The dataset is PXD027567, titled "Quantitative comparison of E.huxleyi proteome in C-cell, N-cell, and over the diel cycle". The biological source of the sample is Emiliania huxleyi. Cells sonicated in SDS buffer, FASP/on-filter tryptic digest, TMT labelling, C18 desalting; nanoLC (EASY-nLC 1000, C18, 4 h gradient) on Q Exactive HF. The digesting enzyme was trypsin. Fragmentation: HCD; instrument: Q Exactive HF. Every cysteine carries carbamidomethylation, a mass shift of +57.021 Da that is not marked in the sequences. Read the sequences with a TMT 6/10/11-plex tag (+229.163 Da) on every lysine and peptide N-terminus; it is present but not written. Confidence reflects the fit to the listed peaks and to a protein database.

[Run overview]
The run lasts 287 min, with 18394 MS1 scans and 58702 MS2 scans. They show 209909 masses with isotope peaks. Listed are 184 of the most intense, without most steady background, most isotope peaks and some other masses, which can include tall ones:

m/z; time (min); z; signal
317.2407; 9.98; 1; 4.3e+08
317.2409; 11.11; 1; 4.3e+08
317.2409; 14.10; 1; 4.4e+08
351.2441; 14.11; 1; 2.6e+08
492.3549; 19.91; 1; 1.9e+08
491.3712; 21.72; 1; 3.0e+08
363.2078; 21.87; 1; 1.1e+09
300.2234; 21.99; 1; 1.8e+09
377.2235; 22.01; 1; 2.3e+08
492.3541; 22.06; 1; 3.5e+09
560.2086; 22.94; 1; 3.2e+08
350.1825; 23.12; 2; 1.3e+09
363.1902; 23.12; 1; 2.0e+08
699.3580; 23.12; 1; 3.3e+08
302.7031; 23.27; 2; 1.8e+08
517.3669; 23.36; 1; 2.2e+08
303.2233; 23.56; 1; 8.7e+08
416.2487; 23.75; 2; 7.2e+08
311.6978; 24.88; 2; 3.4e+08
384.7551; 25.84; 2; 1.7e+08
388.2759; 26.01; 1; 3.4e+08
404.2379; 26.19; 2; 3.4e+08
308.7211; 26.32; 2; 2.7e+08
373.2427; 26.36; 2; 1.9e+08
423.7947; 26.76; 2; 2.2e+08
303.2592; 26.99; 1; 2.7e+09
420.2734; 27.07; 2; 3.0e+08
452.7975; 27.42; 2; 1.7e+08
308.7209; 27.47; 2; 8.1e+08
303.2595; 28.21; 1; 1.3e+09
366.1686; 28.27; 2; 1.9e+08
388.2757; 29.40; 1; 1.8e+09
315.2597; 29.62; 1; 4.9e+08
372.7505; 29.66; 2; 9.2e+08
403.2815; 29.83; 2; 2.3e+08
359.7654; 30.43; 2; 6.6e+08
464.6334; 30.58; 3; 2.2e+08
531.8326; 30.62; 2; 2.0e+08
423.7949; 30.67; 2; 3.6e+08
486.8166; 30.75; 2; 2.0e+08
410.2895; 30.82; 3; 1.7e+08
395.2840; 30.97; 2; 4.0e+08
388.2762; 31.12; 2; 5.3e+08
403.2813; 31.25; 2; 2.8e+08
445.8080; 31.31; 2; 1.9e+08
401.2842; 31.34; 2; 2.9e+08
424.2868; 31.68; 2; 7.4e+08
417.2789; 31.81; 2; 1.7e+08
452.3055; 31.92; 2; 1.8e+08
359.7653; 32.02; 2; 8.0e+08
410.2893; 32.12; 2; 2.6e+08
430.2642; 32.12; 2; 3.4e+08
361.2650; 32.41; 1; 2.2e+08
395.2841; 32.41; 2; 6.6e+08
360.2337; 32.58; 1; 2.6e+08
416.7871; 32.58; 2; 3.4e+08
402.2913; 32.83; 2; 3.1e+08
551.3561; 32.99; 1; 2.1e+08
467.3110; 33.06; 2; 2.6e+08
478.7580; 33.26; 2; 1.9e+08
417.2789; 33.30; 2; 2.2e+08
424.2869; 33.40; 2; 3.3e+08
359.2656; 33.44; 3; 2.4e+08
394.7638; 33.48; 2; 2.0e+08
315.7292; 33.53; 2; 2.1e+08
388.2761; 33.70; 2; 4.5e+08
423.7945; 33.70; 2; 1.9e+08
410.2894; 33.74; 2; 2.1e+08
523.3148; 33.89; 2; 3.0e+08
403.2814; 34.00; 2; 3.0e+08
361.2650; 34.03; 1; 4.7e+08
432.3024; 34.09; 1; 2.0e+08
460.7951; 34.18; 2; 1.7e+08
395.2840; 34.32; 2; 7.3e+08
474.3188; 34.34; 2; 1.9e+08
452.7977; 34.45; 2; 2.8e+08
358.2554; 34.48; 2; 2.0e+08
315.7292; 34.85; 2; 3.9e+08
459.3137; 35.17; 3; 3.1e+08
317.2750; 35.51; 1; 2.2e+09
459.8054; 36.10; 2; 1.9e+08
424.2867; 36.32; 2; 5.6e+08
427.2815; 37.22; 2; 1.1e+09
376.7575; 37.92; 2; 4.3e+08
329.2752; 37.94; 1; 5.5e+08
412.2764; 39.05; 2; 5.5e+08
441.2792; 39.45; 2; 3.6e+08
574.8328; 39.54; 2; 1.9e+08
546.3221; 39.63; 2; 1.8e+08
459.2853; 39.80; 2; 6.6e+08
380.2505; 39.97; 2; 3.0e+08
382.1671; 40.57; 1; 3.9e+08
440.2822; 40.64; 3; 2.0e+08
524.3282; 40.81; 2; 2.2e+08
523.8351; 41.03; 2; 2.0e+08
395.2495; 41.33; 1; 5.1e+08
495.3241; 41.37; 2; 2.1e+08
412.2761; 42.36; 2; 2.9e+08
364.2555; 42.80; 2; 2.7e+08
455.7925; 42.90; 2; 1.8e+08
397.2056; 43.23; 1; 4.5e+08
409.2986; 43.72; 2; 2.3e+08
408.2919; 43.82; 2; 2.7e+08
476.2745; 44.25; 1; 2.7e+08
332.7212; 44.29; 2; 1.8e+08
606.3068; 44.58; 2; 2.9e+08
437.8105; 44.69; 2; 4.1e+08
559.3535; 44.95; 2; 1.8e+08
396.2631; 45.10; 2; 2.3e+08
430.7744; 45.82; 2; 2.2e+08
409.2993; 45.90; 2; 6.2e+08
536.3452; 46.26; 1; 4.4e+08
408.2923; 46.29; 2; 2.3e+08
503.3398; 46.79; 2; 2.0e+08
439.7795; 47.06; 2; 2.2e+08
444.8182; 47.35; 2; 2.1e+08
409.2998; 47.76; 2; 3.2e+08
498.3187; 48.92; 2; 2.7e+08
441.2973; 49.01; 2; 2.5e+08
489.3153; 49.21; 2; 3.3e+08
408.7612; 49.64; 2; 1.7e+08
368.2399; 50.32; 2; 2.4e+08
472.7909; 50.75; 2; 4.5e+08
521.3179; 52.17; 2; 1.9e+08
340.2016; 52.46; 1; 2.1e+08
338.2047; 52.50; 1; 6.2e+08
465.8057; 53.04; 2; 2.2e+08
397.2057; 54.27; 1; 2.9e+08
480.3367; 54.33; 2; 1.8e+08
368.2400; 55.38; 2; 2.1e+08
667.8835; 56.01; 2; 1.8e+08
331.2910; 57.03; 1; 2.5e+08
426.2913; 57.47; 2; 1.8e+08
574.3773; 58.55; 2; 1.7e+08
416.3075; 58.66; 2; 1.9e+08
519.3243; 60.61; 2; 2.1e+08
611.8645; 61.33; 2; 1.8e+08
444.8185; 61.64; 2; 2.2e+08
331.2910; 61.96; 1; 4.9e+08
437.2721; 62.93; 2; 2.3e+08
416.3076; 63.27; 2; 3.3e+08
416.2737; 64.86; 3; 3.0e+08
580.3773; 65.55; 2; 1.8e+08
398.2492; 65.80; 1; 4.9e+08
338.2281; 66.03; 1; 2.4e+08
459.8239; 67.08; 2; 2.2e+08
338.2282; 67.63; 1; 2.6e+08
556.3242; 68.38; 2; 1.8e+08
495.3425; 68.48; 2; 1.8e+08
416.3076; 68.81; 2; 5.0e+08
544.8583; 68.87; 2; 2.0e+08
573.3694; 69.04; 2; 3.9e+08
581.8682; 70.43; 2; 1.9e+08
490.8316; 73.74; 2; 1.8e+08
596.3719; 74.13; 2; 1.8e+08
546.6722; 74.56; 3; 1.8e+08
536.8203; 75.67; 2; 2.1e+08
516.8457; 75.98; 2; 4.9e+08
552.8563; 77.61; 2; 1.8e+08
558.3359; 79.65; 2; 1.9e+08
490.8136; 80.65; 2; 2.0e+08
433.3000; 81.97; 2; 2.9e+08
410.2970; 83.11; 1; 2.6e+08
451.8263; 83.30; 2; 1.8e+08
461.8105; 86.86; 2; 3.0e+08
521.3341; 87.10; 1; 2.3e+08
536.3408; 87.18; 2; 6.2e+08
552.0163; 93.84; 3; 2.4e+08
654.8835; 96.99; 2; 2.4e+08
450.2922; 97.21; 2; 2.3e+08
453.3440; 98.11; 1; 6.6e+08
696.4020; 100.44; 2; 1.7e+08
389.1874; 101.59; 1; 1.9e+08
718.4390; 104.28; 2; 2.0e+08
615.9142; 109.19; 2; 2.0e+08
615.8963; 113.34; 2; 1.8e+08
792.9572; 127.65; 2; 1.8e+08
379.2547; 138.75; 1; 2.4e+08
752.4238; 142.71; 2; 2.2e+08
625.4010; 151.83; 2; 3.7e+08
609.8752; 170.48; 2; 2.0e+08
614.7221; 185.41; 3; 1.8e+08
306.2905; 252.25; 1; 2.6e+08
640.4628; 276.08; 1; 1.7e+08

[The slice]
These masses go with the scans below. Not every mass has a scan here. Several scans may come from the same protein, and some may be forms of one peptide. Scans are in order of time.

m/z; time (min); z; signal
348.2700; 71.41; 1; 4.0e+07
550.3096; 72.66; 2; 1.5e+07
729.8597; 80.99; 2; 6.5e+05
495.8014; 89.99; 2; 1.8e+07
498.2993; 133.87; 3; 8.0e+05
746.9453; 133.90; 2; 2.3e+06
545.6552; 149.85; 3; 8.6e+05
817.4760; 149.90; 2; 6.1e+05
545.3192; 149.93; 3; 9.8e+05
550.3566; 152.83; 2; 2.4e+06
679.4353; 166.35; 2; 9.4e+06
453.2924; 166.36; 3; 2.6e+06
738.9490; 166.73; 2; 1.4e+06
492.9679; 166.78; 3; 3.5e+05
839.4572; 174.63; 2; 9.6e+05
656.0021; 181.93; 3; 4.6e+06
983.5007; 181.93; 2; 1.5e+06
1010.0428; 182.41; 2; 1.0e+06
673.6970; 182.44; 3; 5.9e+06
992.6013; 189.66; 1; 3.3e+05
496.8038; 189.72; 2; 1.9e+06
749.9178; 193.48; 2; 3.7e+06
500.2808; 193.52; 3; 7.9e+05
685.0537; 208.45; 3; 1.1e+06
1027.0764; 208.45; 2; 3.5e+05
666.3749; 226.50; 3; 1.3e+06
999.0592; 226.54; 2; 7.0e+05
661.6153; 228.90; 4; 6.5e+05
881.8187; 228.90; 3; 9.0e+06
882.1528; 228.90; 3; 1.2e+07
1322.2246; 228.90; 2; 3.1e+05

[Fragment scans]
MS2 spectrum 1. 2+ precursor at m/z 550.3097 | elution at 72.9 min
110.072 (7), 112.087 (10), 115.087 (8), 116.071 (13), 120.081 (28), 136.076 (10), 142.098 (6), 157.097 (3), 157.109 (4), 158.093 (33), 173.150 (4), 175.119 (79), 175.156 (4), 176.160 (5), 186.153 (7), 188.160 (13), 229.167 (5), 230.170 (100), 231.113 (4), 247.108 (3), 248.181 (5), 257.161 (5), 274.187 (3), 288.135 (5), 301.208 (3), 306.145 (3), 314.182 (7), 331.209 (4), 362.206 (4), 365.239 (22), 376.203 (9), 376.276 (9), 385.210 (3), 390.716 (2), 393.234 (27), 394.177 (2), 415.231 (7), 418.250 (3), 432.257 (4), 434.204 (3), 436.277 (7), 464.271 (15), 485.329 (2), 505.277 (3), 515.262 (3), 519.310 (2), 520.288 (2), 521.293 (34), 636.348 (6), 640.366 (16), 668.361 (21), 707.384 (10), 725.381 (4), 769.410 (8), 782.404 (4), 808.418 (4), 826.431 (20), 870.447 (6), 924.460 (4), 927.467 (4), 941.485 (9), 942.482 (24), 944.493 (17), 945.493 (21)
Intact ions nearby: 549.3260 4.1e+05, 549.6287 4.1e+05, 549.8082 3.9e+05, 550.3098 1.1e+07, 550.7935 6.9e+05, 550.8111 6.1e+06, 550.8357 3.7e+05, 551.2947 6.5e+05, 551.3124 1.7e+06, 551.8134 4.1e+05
Candidate peptides: {"YAGFTGVR": "99%"}
Protein: Aminotransferase class I/classII large domain-containing protein (EMIHUDRAFT_456646, R1EUC3)
Peaks accounted for:
y1: 175.119
y2: 274.187
y3: 331.209
y4: 432.257
y6: 636.348
y7: 707.384
b1: 393.234
b2: 464.271
b3: 521.293
b4: 668.361
b5: 769.410
b6: 826.431
y1-H2O: 157.109
y1-NH3: 158.093
y2-NH3: 257.161
y3-NH3: 314.182
y4-NH3: 415.231
b6-H2O: 808.418
a1: 365.239
a2: 436.277
a4: 640.366
internal GV: 157.097
internal GFT-H2O: 288.135
internal GFT: 306.145
Imm-R-NH3: 112.087
Imm-F: 120.081
Imm-Y: 136.076
cleaved tag: 230.170

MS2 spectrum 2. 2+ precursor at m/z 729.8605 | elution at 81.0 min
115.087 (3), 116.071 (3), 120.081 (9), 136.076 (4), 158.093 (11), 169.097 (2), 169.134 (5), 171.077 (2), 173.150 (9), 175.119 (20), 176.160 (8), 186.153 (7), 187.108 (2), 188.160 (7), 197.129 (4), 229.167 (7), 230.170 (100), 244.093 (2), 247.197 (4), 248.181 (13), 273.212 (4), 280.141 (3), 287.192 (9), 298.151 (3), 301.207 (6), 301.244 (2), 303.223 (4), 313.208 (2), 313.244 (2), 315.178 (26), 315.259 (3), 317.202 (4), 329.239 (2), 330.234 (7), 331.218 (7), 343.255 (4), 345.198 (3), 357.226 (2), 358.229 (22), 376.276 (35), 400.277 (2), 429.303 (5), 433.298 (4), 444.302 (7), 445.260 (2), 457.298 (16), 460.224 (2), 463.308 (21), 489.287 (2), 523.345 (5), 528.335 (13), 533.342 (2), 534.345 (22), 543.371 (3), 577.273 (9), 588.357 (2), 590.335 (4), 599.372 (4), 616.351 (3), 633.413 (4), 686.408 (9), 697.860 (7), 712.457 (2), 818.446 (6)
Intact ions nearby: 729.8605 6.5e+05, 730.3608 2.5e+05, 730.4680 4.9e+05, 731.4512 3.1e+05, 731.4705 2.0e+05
Candidate peptides: {"TGTTLDFDGM(+15.99)R": "70%"}
Protein: Aspartate aminotransferase (EMIHUDRAFT_413787, R1FFP1), if the peptide is right
Peaks accounted for:
y1: 175.119
b1: 331.218
b3: 489.287
b4: 590.335
b6: 818.446
y1-NH3: 158.093
y3-CH4SO: 315.178
y5-CH4SO: 577.273
a1: 303.223
parent-CH4SO^2: 697.860
Imm-F: 120.081
cleaved tag: 230.170

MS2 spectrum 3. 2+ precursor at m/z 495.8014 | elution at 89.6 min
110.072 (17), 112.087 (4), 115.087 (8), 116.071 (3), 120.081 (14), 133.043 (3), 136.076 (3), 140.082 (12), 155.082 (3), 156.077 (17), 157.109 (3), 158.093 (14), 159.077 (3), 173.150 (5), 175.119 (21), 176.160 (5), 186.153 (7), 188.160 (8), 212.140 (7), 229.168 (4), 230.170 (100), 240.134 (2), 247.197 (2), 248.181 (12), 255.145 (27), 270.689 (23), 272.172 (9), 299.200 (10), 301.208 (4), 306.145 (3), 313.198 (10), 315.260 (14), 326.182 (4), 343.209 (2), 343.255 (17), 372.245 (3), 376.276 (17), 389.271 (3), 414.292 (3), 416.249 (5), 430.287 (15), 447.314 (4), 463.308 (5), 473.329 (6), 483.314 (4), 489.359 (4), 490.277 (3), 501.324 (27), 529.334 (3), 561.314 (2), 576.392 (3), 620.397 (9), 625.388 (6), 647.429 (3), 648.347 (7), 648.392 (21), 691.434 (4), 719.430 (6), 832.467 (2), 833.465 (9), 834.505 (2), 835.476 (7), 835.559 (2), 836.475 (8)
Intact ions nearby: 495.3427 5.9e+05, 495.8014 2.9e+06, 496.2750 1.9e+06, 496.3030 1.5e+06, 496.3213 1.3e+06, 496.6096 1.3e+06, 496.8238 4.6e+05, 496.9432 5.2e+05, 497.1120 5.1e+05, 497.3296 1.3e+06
Candidate peptides: {"LSAFAPR": "98%"}
Protein: Aminotransferase class I/classII large domain-containing protein (EMIHUDRAFT_456646, R1EUC3)
Peaks accounted for:
y1: 175.119
y2: 272.172
y3: 343.209
y4: 490.277
y5: 561.314
y6: 648.347
b1: 343.255
b2: 430.287
b3: 501.324
b4: 648.392
b5: 719.430
y1-H2O: 157.109
y1-NH3: 158.093
y2-NH3: 255.145
y3-NH3: 326.182
b3-H2O: 483.314
a1: 315.260
a3: 473.329
a4: 620.397
a5: 691.434
internal SAF: 306.145
Imm-R-NH3: 112.087
Imm-F: 120.081
cleaved tag: 230.170

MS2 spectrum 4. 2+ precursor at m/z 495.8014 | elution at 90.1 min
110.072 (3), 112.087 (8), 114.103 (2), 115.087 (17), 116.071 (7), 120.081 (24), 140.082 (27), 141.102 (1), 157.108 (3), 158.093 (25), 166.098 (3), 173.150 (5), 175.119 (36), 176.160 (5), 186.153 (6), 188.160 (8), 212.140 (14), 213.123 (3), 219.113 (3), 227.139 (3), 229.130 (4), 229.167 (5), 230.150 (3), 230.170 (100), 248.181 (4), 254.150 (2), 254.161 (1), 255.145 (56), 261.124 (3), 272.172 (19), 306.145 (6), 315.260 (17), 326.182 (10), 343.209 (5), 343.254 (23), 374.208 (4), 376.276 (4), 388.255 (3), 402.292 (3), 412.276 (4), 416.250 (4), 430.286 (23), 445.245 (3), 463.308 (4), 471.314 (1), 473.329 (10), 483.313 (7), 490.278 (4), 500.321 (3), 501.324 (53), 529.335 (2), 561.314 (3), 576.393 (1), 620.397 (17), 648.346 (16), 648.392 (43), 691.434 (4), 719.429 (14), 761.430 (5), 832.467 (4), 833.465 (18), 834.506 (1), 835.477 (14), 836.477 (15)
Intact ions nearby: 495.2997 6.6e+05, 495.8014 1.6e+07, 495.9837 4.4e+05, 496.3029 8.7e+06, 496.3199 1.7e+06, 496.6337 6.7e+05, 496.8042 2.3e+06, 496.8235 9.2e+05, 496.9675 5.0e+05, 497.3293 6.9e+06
Same precursor as scan 3. Shared peaks include scan 3's b4, b5, y1, y2, y3, y4, y5 and y6.
Candidate peptides: {"LSAFAPR": "98%"}
Protein: Aminotransferase class I/classII large domain-containing protein (EMIHUDRAFT_456646, R1EUC3)
Peaks accounted for:
y1: 175.119
y2: 272.172
y3: 343.209
y4: 490.278
y5: 561.314
y6: 648.346
b1: 343.254
b2: 430.286
b3: 501.324
b4: 648.392
b5: 719.429
y1-H2O: 157.108
y1-NH3: 158.093
y2-H2O: 254.161
y2-NH3: 255.145
y3-NH3: 326.182
b2-H2O: 412.276
b3-H2O: 483.313
a1: 315.260
a2: 402.292
a3: 473.329
a4: 620.397
a5: 691.434
internal AF: 219.113
internal SAF: 306.145
Imm-R-NH3: 112.087
Imm-F: 120.081
cleaved tag: 230.170

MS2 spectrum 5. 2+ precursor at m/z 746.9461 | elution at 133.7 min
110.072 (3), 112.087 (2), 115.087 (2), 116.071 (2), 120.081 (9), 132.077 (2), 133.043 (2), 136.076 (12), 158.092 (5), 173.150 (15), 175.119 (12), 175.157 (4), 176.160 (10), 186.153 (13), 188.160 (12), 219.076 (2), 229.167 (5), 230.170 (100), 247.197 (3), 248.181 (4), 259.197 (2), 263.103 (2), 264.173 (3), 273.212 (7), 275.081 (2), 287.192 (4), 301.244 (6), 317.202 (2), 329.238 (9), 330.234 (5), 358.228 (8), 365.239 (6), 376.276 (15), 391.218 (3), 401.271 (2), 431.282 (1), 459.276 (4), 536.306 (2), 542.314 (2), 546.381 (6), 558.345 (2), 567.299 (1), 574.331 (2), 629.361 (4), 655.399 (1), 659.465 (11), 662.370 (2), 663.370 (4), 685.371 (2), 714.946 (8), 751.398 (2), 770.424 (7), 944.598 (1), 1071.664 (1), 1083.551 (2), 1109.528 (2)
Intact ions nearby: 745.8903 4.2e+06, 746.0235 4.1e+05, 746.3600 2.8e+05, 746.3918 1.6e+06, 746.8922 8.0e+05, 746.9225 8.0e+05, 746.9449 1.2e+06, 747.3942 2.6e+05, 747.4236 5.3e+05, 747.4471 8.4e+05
Candidate peptides: {"QTM(+15.99)LDIGLK": "90%"}
Protein: Aminotransferase class I/classII large domain-containing protein (EMIHUDRAFT_456646, R1EUC3)
Peaks accounted for:
y1: 376.276
y3: 546.381
y4: 659.465
y4^2: 330.234
b1: 358.228
b2: 459.276
y8-CH4SO: 1071.664
b3-CH4SO: 542.314
b4-CH4SO: 655.399
b5-CH4SO: 770.424
a2: 431.282
parent-CH4SO^2: 714.946
cleaved tag: 230.170

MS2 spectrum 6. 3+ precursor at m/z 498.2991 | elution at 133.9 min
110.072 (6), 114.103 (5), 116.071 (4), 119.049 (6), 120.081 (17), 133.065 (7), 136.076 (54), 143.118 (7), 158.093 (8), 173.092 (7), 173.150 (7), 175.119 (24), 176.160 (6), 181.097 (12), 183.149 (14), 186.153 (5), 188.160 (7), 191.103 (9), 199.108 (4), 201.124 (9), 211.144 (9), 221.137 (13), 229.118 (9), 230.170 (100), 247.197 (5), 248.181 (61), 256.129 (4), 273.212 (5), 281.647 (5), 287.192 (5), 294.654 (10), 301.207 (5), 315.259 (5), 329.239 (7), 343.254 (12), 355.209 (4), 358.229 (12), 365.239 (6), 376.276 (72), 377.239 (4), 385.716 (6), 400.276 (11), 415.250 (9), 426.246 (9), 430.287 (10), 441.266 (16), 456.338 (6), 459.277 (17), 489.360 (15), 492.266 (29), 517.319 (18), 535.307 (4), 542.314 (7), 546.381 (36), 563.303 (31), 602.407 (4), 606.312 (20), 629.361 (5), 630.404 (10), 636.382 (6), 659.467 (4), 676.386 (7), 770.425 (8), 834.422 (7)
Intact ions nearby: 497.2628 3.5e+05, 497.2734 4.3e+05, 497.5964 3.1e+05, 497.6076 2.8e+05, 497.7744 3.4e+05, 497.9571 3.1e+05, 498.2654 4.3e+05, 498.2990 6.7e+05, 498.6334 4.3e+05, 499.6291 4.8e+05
Same neutral mass as scan 5, at another charge and at about the same time. The peaks in common include scan 5's b1, b2, y1, y3 and y4.
Candidate peptides: {"QTM(+15.99)LDIGLK": "99%"}
Protein: Aminotransferase class I/classII large domain-containing protein (EMIHUDRAFT_456646, R1EUC3)
Peaks accounted for:
y1: 376.276
y2: 489.360
y3: 546.381
y4: 659.467
b1: 358.229
b2: 459.277
b3: 606.312
b5: 834.422
b2-H2O: 441.266
b3-CH4SO: 542.314
b5-CH4SO: 770.425
cleaved tag: 230.170

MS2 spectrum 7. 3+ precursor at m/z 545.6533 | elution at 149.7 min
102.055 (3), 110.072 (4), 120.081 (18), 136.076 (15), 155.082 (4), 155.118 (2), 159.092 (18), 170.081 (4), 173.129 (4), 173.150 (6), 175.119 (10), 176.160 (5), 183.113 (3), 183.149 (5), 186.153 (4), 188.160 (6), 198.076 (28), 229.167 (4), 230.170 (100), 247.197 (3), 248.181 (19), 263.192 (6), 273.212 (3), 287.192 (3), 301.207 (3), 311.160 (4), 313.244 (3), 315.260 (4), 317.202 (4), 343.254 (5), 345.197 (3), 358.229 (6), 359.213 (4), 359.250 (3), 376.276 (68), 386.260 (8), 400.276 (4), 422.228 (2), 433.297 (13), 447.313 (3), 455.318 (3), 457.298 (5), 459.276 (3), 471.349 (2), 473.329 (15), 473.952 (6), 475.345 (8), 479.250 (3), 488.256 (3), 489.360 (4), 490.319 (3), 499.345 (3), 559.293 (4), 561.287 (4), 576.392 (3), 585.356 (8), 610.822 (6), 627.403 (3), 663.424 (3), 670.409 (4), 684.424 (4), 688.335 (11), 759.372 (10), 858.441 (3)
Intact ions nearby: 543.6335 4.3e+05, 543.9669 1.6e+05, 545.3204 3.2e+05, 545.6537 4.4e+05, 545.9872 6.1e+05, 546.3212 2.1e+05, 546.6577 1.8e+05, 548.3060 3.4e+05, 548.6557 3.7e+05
Candidate peptides: {"EEAEAVLSTVK with an M+1 precursor": "99%"}
Protein: Aspartate aminotransferase (EMIHUDRAFT_413787, R1FFP1)
Peaks accounted for:
y1: 376.276
y2: 475.345
y3: 576.392
y4: 663.424
b1: 359.213
b2: 488.256
b3: 559.293
b4: 688.335
b5: 759.372
b6: 858.441
y1-NH3: 359.250
Imm-E: 102.055
cleaved tag: 230.170

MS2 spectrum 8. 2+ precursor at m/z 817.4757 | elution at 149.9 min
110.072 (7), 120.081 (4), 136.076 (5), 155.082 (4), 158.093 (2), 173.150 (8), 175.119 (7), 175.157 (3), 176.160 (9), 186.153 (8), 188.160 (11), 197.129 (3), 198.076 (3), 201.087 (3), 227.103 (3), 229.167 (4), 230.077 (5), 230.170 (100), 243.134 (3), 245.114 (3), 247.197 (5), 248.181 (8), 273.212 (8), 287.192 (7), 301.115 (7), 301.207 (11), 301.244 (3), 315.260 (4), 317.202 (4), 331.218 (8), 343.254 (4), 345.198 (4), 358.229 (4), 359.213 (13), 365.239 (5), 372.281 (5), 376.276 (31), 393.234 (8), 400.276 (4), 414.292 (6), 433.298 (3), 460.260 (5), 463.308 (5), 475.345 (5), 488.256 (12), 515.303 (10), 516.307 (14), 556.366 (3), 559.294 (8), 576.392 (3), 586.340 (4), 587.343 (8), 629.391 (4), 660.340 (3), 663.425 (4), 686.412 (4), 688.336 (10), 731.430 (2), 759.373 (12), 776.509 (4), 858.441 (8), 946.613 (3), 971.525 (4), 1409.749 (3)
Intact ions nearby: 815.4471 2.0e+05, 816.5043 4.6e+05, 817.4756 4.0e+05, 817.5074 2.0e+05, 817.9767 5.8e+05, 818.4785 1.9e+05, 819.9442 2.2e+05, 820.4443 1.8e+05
Candidate peptides: {"EEAEAVLSTVK": "99%"}
Protein: Aspartate aminotransferase (EMIHUDRAFT_413787, R1FFP1)
Peaks accounted for:
y1: 376.276
y2: 475.345
y3: 576.392
y4: 663.425
y5: 776.509
y7: 946.613
b1: 359.213
b2: 488.256
b3: 559.294
b4: 688.336
b5: 759.373
b6: 858.441
b7: 971.525
a1: 331.218
a2: 460.260
a4: 660.340
cleaved tag: 230.170

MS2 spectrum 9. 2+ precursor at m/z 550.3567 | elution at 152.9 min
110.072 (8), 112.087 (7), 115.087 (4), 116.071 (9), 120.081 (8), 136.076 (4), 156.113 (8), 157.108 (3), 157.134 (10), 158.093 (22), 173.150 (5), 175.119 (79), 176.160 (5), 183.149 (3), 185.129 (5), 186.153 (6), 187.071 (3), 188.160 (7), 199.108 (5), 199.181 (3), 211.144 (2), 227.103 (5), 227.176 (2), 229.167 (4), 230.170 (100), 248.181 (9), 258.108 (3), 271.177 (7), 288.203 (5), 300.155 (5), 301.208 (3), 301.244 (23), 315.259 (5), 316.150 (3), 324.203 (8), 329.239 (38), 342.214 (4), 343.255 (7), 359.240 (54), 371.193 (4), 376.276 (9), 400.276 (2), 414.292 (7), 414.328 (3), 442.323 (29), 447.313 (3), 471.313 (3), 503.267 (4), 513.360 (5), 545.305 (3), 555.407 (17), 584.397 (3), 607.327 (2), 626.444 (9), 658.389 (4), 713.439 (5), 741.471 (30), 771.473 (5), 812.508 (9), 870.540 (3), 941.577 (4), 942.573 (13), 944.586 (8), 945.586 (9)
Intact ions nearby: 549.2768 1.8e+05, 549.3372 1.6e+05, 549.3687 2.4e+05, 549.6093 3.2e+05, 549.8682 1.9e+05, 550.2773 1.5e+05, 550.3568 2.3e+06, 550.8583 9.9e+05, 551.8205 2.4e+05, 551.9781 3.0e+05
Candidate peptides: {"VLLADALR": "99%"}
Protein: Aspartate aminotransferase (EMIHUDRAFT_413787, R1FFP1)
Peaks accounted for:
y1: 175.119
y2: 288.203
y3: 359.240
y5: 545.305
y6: 658.389
y7: 771.473
b1: 329.239
b2: 442.323
b3: 555.407
b4: 626.444
b5: 741.471
b6: 812.508
y1-H2O: 157.108
y1-NH3: 158.093
y2-NH3: 271.177
y3-NH3: 342.214
a1: 301.244
a2: 414.328
internal LA-CO: 157.134
internal LA: 185.129
internal AD: 187.071
internal LL-CO: 199.181
internal LL: 227.176
internal ADA: 258.108
internal LAD: 300.155
internal LADA: 371.193
Imm-R-NH3: 112.087
cleaved tag: 230.170

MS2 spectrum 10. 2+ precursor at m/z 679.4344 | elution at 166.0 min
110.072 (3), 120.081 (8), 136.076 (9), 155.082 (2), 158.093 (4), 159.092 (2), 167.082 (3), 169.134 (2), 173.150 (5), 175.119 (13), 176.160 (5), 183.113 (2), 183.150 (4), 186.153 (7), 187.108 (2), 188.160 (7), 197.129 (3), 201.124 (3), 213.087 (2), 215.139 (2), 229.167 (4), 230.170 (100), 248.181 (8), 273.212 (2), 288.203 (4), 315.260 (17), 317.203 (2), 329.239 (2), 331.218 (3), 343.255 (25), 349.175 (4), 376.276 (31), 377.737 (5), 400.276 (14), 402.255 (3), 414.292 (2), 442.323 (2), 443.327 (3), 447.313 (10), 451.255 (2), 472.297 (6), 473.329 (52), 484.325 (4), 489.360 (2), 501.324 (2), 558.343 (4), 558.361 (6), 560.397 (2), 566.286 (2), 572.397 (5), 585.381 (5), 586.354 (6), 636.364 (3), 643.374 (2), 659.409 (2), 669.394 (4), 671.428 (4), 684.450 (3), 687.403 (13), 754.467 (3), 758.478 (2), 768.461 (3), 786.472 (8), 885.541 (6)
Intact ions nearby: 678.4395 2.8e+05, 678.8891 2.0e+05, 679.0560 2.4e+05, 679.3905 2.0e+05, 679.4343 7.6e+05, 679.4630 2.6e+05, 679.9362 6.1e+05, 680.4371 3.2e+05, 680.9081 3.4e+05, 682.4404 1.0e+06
Candidate peptides: {"LGWTVVPK": "99%"}
Protein: Aminotransferase class I/classII large domain-containing protein (EMIHUDRAFT_456646, R1EUC3)
Peaks accounted for:
y1: 376.276
y2: 473.329
y3: 572.397
b1: 343.255
b2: 400.276
b3: 586.354
b4: 687.403
b5: 786.472
b6: 885.541
b4-H2O: 669.394
b5-H2O: 768.461
a1: 315.260
a3: 558.361
a4: 659.409
a5: 758.478
Imm-W: 159.092
cleaved tag: 230.170

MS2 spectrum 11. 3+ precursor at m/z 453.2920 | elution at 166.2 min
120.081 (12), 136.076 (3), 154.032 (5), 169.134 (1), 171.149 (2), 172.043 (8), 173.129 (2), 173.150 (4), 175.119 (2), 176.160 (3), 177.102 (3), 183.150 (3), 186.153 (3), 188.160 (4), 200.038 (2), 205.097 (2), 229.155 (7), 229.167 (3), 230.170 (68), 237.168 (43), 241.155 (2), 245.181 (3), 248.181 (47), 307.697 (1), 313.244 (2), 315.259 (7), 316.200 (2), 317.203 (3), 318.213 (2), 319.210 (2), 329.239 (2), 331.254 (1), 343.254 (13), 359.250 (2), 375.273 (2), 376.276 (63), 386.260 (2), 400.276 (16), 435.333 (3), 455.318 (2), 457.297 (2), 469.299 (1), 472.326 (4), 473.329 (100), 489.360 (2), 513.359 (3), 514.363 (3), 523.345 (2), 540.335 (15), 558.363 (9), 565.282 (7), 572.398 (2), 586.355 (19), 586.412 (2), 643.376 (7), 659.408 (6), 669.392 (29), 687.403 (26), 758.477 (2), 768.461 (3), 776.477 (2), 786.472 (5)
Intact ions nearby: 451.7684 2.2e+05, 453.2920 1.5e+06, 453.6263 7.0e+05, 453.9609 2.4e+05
The same neutral mass as scan 10, at another charge and at about the same time. The peaks in common include that scan's b1, b2, b3, b4, b5, y1, y2 and y3.
Candidate peptides: {"LGWTVVPK": "99%"}
Protein: Aminotransferase class I/classII large domain-containing protein (EMIHUDRAFT_456646, R1EUC3)
Peaks accounted for:
y1: 376.276
y2: 473.329
y2^2: 237.168
y3: 572.398
b1: 343.254
b2: 400.276
b3: 586.355
b4: 687.403
b5: 786.472
y1-NH3: 359.250
y2-H2O: 455.318
b4-H2O: 669.392
b5-H2O: 768.461
a1: 315.259
a3: 558.363
a4: 659.408
a5: 758.477
cleaved tag: 230.170

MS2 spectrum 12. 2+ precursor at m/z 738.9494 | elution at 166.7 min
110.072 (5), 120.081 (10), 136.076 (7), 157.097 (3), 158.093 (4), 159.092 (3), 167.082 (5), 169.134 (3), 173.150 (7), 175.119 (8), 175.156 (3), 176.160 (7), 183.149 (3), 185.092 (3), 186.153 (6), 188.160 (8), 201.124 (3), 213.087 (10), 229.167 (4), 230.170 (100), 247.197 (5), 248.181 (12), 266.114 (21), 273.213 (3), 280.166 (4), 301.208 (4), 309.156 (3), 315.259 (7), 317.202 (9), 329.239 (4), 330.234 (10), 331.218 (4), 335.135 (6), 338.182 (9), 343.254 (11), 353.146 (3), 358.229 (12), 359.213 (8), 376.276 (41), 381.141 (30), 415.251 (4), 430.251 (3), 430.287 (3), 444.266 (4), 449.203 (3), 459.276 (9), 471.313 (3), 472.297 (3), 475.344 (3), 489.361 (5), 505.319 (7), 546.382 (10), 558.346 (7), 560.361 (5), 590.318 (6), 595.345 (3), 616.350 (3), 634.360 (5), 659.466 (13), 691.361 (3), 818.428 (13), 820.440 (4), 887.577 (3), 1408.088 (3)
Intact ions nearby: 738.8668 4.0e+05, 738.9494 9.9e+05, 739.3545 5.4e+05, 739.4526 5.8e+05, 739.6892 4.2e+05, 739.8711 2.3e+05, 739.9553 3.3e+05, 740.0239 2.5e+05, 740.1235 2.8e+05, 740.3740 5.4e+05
Compared with scan 6, the neutral mass is about 15.99 Da lighter. Recurring here: that scan's b1, b2, y1, y2, y3 and y4. Shifted by that mass: scan 6's b3 to 590.318, b5 to 818.428.
Candidate peptides: {"QTMLDIGLK": "99%"}
Protein: Aminotransferase class I/classII large domain-containing protein (EMIHUDRAFT_456646, R1EUC3)
Peaks accounted for:
y1: 376.276
y2: 489.361
y3: 546.382
y4: 659.466
y4^2: 330.234
y6: 887.577
b1: 358.229
b2: 459.276
b3: 590.318
b5: 818.428
cleaved tag: 230.170

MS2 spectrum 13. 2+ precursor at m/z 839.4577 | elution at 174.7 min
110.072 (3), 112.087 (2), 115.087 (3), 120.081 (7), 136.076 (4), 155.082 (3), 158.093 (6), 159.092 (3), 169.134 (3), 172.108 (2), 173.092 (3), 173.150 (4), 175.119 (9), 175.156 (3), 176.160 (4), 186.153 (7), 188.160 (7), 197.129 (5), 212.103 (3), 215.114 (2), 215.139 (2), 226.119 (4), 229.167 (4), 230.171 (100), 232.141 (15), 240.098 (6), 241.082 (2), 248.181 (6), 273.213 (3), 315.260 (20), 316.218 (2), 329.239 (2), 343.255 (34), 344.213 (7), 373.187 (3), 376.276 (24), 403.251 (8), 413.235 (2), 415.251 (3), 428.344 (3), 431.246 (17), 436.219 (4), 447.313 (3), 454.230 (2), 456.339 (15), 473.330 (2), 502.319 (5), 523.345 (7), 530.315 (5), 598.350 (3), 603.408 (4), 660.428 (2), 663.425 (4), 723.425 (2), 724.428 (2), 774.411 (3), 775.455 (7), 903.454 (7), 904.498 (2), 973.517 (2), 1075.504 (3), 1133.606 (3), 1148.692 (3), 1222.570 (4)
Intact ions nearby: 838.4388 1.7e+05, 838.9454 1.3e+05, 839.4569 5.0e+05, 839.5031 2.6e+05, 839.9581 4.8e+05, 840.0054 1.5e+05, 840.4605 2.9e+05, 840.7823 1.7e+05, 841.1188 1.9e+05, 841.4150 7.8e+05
Candidate peptides: {"LIFGDESAALAEGR": "99%"}
Protein: Aspartate aminotransferase (EMIHUDRAFT_413787, R1FFP1)
Peaks accounted for:
y1: 175.119
y2: 232.141
y8: 774.411
y9: 903.454
y11: 1075.504
y12: 1222.570
b1: 343.255
b2: 456.339
b3: 603.408
b4: 660.428
b5: 775.455
b6: 904.498
b9: 1133.606
y1-NH3: 158.093
y2-NH3: 215.114
b7-H2O: 973.517
a1: 315.260
a2: 428.344
Imm-R-NH3: 112.087
Imm-F: 120.081
cleaved tag: 230.171

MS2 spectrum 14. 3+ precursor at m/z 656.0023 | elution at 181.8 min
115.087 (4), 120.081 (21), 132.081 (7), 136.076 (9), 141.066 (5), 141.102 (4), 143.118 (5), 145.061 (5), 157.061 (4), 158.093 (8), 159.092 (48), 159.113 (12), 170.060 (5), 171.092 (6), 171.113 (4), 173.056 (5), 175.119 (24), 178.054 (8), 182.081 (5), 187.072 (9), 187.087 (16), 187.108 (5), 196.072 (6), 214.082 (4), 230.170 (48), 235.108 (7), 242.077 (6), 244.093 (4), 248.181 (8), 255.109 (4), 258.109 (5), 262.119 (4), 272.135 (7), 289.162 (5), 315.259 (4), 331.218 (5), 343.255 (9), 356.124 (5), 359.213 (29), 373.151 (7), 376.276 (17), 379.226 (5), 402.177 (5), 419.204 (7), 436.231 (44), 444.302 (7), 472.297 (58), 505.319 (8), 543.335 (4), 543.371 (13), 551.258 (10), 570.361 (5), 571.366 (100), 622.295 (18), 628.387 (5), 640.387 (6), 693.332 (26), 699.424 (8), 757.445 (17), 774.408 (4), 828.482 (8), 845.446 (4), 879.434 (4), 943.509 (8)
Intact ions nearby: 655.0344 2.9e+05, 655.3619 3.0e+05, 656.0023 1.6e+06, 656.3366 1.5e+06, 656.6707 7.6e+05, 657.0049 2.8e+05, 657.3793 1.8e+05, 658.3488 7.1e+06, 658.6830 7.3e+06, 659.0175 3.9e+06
Candidate peptides: {"ELVWADGSSVAADFNR": "99%"}
Protein: Aminotransferase class I/classII large domain-containing protein (EMIHUDRAFT_456646, R1EUC3)
Peaks accounted for:
y1: 175.119
y2: 289.162
y3: 436.231
y4: 551.258
y5: 622.295
y6: 693.332
y8: 879.434
b1: 359.213
b2: 472.297
b3: 571.366
b4: 757.445
b5: 828.482
b6: 943.509
y1-NH3: 158.093
y2-NH3: 272.135
y3-NH3: 419.204
a1: 331.218
a2: 444.302
a3: 543.371
internal VA-CO: 143.118
internal GS: 145.061
internal SV-CO: 159.113
internal VA: 171.113
internal DG: 173.056
internal AD: 187.072
internal SV: 187.108
internal ADG: 244.093
internal AAD: 258.109
internal FN: 262.119
internal WAD: 373.151
Imm-F: 120.081
Imm-W: 159.092
cleaved tag: 230.170

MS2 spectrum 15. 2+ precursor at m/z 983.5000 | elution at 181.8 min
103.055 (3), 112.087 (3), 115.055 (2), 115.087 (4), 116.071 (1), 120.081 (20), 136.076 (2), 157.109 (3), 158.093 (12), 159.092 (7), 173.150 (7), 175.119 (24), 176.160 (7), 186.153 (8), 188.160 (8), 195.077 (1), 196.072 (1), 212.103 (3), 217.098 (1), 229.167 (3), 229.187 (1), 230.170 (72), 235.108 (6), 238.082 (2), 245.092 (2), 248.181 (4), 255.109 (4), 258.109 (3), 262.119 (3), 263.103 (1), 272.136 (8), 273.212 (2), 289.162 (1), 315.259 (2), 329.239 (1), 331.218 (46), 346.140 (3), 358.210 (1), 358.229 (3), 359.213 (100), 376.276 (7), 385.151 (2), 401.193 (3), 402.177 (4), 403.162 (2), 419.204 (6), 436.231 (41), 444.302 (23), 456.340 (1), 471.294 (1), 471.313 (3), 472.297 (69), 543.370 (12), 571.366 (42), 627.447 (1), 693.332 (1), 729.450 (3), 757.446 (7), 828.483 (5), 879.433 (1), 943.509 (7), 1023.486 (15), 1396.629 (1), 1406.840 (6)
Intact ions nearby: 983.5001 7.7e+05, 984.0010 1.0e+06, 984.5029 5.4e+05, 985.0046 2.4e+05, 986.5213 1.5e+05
Same neutral mass as scan 14, at another charge and at about the same time. The peaks in common include scan 14's b4, b5, b6, y1, y2, y3, y6 and y8.
Candidate peptides: {"ELVWADGSSVAADFNR": "99%"}
Protein: Aminotransferase class I/classII large domain-containing protein (EMIHUDRAFT_456646, R1EUC3)
Peaks accounted for:
y1: 175.119
y2: 289.162
y3: 436.231
y6: 693.332
y8: 879.433
y10: 1023.486
b1: 359.213
b2: 472.297
b3: 571.366
b4: 757.446
b5: 828.483
b6: 943.509
y1-H2O: 157.109
y1-NH3: 158.093
y2-NH3: 272.136
y3-NH3: 419.204
a1: 331.218
a2: 444.302
a3: 543.370
a4: 729.450
internal DF-CO: 235.108
internal AAD: 258.109
internal FN: 262.119
internal DF: 263.103
Imm-R-NH3: 112.087
Imm-F: 120.081
Imm-W: 159.092
cleaved tag: 230.170

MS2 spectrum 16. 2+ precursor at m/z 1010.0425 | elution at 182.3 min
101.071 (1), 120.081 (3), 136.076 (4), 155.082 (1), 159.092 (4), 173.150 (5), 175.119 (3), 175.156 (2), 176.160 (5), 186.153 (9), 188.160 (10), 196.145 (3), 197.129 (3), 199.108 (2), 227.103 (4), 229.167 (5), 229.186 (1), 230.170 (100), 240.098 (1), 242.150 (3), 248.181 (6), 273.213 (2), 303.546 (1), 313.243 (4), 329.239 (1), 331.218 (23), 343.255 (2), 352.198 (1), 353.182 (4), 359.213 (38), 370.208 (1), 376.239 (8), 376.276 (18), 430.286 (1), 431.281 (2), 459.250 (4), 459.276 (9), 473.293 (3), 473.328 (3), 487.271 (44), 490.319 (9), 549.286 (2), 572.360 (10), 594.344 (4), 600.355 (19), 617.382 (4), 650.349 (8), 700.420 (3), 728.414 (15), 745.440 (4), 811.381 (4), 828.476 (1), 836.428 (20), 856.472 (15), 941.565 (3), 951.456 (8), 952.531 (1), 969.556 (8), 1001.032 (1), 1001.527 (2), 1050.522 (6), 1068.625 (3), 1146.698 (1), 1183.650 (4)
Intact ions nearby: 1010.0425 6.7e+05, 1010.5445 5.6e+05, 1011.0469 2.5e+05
Candidate peptides: {"EQLQQLVDWCNK": "99%"}
Protein: Aminotransferase class I/classII large domain-containing protein (EMIHUDRAFT_456646, R1EUC3)
Peaks accounted for:
y1: 376.276
y2: 490.319
y3: 650.349
y4: 836.428
y5: 951.456
y6: 1050.522
b1: 359.213
b2: 487.271
b3: 600.355
b4: 728.414
b5: 856.472
b6: 969.556
b7: 1068.625
b8: 1183.650
y2-NH3: 473.293
b6-NH3: 952.531
a1: 331.218
a2: 459.276
a3: 572.360
a4: 700.420
a5: 828.476
a6: 941.565
parent-H2O^2: 1001.032
parent-NH3^2: 1001.527
internal QL: 242.150
internal QLQ: 370.208
Imm-Q: 101.071
Imm-W: 159.092
cleaved tag: 230.170

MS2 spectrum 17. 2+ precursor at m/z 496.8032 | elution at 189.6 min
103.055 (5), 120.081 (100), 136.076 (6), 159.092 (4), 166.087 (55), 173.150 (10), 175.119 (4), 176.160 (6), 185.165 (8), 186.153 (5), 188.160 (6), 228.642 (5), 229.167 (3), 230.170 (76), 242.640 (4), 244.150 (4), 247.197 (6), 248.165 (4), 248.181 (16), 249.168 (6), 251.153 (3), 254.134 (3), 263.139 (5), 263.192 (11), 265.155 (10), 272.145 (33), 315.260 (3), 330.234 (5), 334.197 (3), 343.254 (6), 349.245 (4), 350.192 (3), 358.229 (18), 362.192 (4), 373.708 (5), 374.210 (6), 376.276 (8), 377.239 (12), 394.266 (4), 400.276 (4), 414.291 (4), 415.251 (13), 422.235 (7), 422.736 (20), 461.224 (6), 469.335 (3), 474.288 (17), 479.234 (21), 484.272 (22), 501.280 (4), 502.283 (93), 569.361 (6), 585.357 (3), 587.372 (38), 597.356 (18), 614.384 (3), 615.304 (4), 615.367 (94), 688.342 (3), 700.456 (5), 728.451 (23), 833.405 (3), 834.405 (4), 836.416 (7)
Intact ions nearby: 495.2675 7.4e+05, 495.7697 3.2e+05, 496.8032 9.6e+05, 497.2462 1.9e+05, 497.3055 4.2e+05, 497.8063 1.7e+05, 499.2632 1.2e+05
Candidate peptides: {"QGSILVF": "98%"}
Protein: Aminotransferase class I/classII large domain-containing protein (EMIHUDRAFT_456646, R1EUC3)
Peaks accounted for:
y1: 166.087
y2: 265.155
b1: 358.229
b2: 415.251
b3: 502.283
b4: 615.367
b5: 728.451
b3-H2O: 484.272
b4-H2O: 597.356
a1: 330.234
a3: 474.288
a4: 587.372
a5: 700.456
Imm-F: 120.081
cleaved tag: 230.170

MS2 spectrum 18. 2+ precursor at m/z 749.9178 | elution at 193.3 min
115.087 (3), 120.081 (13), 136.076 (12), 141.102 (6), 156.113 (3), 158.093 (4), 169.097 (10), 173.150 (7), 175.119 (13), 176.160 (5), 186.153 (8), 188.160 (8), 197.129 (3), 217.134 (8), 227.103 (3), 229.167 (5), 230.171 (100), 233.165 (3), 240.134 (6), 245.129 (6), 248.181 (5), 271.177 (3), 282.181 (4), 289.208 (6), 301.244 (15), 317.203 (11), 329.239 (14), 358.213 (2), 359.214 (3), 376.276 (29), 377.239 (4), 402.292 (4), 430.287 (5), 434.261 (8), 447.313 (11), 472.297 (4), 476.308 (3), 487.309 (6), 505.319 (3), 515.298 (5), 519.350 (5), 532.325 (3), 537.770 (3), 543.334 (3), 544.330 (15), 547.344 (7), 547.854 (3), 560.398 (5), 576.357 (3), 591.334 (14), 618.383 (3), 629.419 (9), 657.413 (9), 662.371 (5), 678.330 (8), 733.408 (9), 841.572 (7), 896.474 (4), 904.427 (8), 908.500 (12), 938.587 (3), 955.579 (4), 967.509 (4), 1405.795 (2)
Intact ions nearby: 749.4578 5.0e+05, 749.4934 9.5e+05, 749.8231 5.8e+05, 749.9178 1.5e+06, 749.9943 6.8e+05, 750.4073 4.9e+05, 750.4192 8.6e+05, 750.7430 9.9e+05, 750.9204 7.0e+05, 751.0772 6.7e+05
Candidate peptides: {"VFDAAYAPFIR": "99%"}
Protein: Aminotransferase class I/classII large domain-containing protein (EMIHUDRAFT_456646, R1EUC3)
Peaks accounted for:
y1: 175.119
y4: 532.325
y8: 908.500
b1: 329.239
b2: 476.308
b3: 591.334
b4: 662.371
b5: 733.408
b6: 896.474
b7: 967.509
y1-NH3: 158.093
y2-NH3: 271.177
y4-NH3: 515.298
a1: 301.244
internal PFI: 358.213
Imm-F: 120.081
Imm-Y: 136.076
cleaved tag: 230.171

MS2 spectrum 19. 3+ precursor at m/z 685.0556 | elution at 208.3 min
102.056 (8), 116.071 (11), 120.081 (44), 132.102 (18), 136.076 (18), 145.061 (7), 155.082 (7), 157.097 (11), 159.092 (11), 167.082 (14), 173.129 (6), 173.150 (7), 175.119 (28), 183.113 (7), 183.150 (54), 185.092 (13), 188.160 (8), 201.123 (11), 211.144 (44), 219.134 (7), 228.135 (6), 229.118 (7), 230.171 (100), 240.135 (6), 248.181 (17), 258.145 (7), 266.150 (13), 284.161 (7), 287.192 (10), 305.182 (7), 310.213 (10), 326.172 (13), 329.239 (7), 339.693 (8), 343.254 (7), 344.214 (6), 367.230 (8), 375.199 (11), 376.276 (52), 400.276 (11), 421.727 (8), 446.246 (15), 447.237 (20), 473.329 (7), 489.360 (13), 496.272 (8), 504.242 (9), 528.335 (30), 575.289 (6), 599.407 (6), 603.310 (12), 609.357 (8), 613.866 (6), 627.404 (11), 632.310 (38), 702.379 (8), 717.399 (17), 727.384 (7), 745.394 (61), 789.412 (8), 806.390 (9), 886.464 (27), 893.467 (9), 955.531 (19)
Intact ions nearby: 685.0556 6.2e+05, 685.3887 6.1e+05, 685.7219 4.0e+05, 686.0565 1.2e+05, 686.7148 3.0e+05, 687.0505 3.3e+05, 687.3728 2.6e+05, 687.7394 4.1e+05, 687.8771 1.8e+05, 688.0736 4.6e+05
Candidate peptides: {"TDEGLPLVLPSVVEAER": "99%"}
Protein: Aspartate aminotransferase (EMIHUDRAFT_413787, R1FFP1)
Peaks accounted for:
y1: 175.119
y3: 375.199
y4: 504.242
y5: 603.310
y6: 702.379
y7: 789.412
y8: 886.464
b2: 446.246
b3: 575.289
b4: 632.310
b5: 745.394
b7: 955.531
b5-H2O: 727.384
a5: 717.399
internal PSV-H2O: 266.150
internal PSV: 284.161
internal PLV: 310.213
Imm-E: 102.056
cleaved tag: 230.171

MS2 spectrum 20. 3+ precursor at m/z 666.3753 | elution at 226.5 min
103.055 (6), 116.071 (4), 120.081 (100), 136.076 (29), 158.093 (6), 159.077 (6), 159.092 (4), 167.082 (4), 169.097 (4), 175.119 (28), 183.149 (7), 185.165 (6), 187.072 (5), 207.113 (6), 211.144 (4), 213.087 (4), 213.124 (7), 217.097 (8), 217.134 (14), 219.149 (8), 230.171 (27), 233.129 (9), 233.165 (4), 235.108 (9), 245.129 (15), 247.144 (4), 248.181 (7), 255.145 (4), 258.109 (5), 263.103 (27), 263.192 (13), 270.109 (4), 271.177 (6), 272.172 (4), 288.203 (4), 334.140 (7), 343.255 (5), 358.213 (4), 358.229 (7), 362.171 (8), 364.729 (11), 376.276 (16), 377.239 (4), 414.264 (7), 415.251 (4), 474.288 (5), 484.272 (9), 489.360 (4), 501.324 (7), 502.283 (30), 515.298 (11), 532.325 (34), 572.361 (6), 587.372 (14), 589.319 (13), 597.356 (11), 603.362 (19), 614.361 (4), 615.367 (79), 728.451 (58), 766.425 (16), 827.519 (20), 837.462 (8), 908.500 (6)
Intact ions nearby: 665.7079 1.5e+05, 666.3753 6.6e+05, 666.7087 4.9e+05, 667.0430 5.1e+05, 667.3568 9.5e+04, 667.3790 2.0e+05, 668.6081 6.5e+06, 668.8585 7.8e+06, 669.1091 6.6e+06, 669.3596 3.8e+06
Compared with scan 18, this peptide measures about 498.28 Da heavier. The peaks in common include that scan's y1, y4 and y8. Moved by the same mass: that scan's b1 to 827.519 (b6 here).
Candidate peptides: {"QGSILVFDAAYAPFIR": "99%"}
Protein: Aminotransferase class I/classII large domain-containing protein (EMIHUDRAFT_456646, R1EUC3)
Peaks accounted for:
y1: 175.119
y2: 288.203
y4: 532.325
y5: 603.362
y6: 766.425
y7: 837.462
y8: 908.500
b1: 358.229
b2: 415.251
b3: 502.283
b4: 615.367
b5: 728.451
b6: 827.519
y1-NH3: 158.093
y2-NH3: 271.177
y4-NH3: 515.298
b3-H2O: 484.272
b4-H2O: 597.356
a3: 474.288
a4: 587.372
internal DA-CO: 159.077
internal AP: 169.097
internal DA: 187.072
internal AY-CO: 207.113
internal PF-CO: 217.134
internal VF-CO: 219.149
internal AY: 235.108
internal PF: 245.129
internal VF: 247.144
internal DAA: 258.109
internal FD: 263.103
internal FDA: 334.140
internal PFI: 358.213
internal VFD: 362.171
Imm-F: 120.081
Imm-Y: 136.076
cleaved tag: 230.171

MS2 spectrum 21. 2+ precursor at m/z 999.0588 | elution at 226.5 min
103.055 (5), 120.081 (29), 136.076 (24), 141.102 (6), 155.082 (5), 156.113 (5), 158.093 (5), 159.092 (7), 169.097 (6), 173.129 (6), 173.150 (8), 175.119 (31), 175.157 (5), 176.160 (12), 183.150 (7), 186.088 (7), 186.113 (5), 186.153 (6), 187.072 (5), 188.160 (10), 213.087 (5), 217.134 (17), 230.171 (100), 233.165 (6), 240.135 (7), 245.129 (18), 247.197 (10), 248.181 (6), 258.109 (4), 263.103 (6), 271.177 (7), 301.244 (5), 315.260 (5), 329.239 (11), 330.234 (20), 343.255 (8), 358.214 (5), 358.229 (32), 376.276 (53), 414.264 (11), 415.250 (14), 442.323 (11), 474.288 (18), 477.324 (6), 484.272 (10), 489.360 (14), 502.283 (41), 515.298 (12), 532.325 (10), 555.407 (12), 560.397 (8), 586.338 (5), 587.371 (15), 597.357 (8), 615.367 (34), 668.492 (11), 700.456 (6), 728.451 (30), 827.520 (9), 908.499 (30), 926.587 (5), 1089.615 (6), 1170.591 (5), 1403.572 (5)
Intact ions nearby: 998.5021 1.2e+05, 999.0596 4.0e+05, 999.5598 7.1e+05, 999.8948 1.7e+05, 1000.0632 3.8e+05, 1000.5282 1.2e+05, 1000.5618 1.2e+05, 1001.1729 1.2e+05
The same neutral mass as scan 20, at another charge and at about the same time. Shared peaks include scan 20's b2, b3, b4, b5, b6, y1, y4 and y8.
Candidate peptides: {"QGSILVFDAAYAPFIR": "99%"}
Protein: Aminotransferase class I/classII large domain-containing protein (EMIHUDRAFT_456646, R1EUC3)
Peaks accounted for:
y1: 175.119
y4: 532.325
y8: 908.499
y10: 1170.591
b1: 358.229
b2: 415.250
b3: 502.283
b4: 615.367
b5: 728.451
b6: 827.520
b8: 1089.615
y1-NH3: 158.093
y2-NH3: 271.177
y4-NH3: 515.298
y5-NH3: 586.338
b3-H2O: 484.272
b4-H2O: 597.357
a1: 330.234
a3: 474.288
a4: 587.371
a5: 700.456
internal AP-CO: 141.102
internal AP: 169.097
internal DA: 187.072
internal PF-CO: 217.134
internal PF: 245.129
internal DAA: 258.109
internal FD: 263.103
internal PFI: 358.214
Imm-F: 120.081
Imm-Y: 136.076
cleaved tag: 230.171

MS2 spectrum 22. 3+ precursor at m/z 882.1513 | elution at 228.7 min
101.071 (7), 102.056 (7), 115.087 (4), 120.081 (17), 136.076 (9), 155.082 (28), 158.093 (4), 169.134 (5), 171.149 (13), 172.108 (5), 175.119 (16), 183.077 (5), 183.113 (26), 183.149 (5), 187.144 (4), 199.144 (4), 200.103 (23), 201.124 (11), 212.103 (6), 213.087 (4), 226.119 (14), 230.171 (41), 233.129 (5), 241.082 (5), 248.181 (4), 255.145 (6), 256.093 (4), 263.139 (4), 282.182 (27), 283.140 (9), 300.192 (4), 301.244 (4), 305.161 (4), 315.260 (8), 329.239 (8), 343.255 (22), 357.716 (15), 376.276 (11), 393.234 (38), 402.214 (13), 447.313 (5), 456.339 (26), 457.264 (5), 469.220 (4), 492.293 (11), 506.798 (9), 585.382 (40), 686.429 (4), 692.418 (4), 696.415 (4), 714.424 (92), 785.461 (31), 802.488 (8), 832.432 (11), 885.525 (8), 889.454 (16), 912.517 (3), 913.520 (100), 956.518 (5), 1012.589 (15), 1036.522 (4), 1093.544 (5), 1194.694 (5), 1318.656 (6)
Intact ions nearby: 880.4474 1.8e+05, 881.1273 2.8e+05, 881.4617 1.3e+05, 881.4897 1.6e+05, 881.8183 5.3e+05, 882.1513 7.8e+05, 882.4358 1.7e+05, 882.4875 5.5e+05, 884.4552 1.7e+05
Candidate peptides: {"ILEEAQVVTIPGAGFGPGGEGFLR with an M+1 precursor": "99%"}
Protein: Aminotransferase class I/classII large domain-containing protein (EMIHUDRAFT_456646, R1EUC3)
Peaks accounted for:
y1: 175.119
y4: 492.293
y8: 832.432
y9: 889.454
y10: 1036.522
y11: 1093.544
y14: 1318.656
b1: 343.255
b2: 456.339
b3: 585.382
b4: 714.424
b5: 785.461
b6: 913.520
b7: 1012.589
y1-NH3: 158.093
y20-H2O^2: 956.518
b4-H2O: 696.415
b9-H2O: 1194.694
a1: 315.260
a4: 686.429
a6: 885.525
internal PG: 155.082
internal VV-CO: 171.149
internal AQ-CO: 172.108
internal VT-H2O: 183.113
internal VV: 199.144
internal AQ: 200.103
internal VT: 201.124
internal GPG: 212.103
internal PGA: 226.119
internal VVT-H2O: 282.182
internal PGAG: 283.140
internal VVT: 300.192
Imm-Q: 101.071
Imm-E: 102.056
Imm-F: 120.081
cleaved tag: 230.171

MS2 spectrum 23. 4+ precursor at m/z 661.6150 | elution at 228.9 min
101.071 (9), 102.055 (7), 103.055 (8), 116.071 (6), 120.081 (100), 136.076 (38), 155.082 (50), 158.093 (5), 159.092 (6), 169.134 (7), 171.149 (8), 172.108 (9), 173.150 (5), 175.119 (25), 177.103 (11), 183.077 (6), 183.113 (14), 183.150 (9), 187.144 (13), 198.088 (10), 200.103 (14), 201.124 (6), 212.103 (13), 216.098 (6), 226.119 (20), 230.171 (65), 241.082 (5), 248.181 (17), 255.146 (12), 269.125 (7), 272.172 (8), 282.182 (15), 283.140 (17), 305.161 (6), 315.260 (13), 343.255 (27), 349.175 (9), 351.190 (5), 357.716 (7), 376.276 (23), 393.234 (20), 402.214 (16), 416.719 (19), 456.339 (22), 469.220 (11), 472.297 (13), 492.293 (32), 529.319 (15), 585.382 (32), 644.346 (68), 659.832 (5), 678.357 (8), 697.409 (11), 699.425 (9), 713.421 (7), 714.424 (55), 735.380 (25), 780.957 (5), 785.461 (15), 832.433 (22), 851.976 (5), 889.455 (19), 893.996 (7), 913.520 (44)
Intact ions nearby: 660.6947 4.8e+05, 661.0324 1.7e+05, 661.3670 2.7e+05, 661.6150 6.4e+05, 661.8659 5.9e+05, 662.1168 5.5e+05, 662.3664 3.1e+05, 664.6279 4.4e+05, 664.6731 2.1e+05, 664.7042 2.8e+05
Candidate peptides: {"ILEEAQVVTIPGAGFGPGGEGFLR": "99%"}
Protein: Aminotransferase class I/classII large domain-containing protein (EMIHUDRAFT_456646, R1EUC3)
Peaks accounted for:
y1: 175.119
y4: 492.293
y6: 678.357
y7: 735.380
y8: 832.433
y8^2: 416.719
y9: 889.455
y14^2: 659.832
b1: 343.255
b2: 456.339
b3: 585.382
b4: 714.424
b5: 785.461
b6: 913.520
y1-NH3: 158.093
a1: 315.260
internal PG: 155.082
internal AQ-CO: 172.108
internal VT-H2O: 183.113
internal AQ: 200.103
internal VT: 201.124
internal GPG: 212.103
internal PGA: 226.119
internal GPGG: 269.125
internal PGAG: 283.140
Imm-Q: 101.071
Imm-E: 102.055
Imm-F: 120.081
cleaved tag: 230.171

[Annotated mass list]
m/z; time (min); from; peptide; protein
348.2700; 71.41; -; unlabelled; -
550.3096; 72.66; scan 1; YAGFTGVR; Aminotransferase class I/classII large domain-containing protein (R1EUC3)
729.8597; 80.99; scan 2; TGTTLDFDGM(+15.99)R (uncertain); Aspartate aminotransferase (R1FFP1), if the peptide is right
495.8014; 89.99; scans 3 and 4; LSAFAPR; Aminotransferase class I/classII large domain-containing protein (R1EUC3)
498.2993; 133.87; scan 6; QTM(+15.99)LDIGLK; Aminotransferase class I/classII large domain-containing protein (R1EUC3)
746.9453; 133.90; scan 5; QTM(+15.99)LDIGLK; Aminotransferase class I/classII large domain-containing protein (R1EUC3)
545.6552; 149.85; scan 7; EEAEAVLSTVK with an M+1 precursor; Aspartate aminotransferase (R1FFP1)
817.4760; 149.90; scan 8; EEAEAVLSTVK; Aspartate aminotransferase (R1FFP1)
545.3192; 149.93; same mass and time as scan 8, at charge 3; EEAEAVLSTVK; Aspartate aminotransferase (R1FFP1)
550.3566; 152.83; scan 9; VLLADALR; Aspartate aminotransferase (R1FFP1)
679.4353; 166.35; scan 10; LGWTVVPK; Aminotransferase class I/classII large domain-containing protein (R1EUC3)
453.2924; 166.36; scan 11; LGWTVVPK; Aminotransferase class I/classII large domain-containing protein (R1EUC3)
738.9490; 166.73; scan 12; QTMLDIGLK; Aminotransferase class I/classII large domain-containing protein (R1EUC3)
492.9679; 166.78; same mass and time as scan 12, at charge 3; QTMLDIGLK; Aminotransferase class I/classII large domain-containing protein (R1EUC3)
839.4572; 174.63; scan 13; LIFGDESAALAEGR; Aspartate aminotransferase (R1FFP1)
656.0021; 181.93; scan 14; ELVWADGSSVAADFNR; Aminotransferase class I/classII large domain-containing protein (R1EUC3)
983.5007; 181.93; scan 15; ELVWADGSSVAADFNR; Aminotransferase class I/classII large domain-containing protein (R1EUC3)
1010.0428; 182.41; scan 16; EQLQQLVDWCNK; Aminotransferase class I/classII large domain-containing protein (R1EUC3)
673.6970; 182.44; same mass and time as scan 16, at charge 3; EQLQQLVDWCNK; Aminotransferase class I/classII large domain-containing protein (R1EUC3)
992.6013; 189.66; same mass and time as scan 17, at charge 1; QGSILVF; Aminotransferase class I/classII large domain-containing protein (R1EUC3)
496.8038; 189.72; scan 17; QGSILVF; Aminotransferase class I/classII large domain-containing protein (R1EUC3)
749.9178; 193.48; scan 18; VFDAAYAPFIR; Aminotransferase class I/classII large domain-containing protein (R1EUC3)
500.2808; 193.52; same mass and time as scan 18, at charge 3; VFDAAYAPFIR; Aminotransferase class I/classII large domain-containing protein (R1EUC3)
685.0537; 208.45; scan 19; TDEGLPLVLPSVVEAER; Aspartate aminotransferase (R1FFP1)
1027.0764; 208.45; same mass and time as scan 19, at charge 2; TDEGLPLVLPSVVEAER; Aspartate aminotransferase (R1FFP1)
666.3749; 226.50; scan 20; QGSILVFDAAYAPFIR; Aminotransferase class I/classII large domain-containing protein (R1EUC3)
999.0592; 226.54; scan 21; QGSILVFDAAYAPFIR; Aminotransferase class I/classII large domain-containing protein (R1EUC3)
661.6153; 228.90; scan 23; ILEEAQVVTIPGAGFGPGGEGFLR; Aminotransferase class I/classII large domain-containing protein (R1EUC3)
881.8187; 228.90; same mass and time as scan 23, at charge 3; ILEEAQVVTIPGAGFGPGGEGFLR; Aminotransferase class I/classII large domain-containing protein (R1EUC3)
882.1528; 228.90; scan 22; ILEEAQVVTIPGAGFGPGGEGFLR with an M+1 precursor; Aminotransferase class I/classII large domain-containing protein (R1EUC3)
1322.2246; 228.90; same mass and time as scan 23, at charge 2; ILEEAQVVTIPGAGFGPGGEGFLR; Aminotransferase class I/classII large domain-containing protein (R1EUC3)

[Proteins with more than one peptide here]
- Scans 1, 3, 4, 5, 6, 10, 11, 12, 14, 15, 16, 17, 18, 20, 21, 22 and 23: 10 peptides of Aminotransferase class I/classII large domain-containing protein (EMIHUDRAFT_456646, R1EUC3). These scans cover residues 225-252, 262-293, 325-333 and 359-389 of its 411 residues.
- Scans 7, 8, 9, 13 and 19: 4 peptides of Aspartate aminotransferase (EMIHUDRAFT_413787, R1FFP1). These scans cover residues 69-85, 116-129, 303-313 and 385-392 of its 464 residues. Scan 2 may belong here too.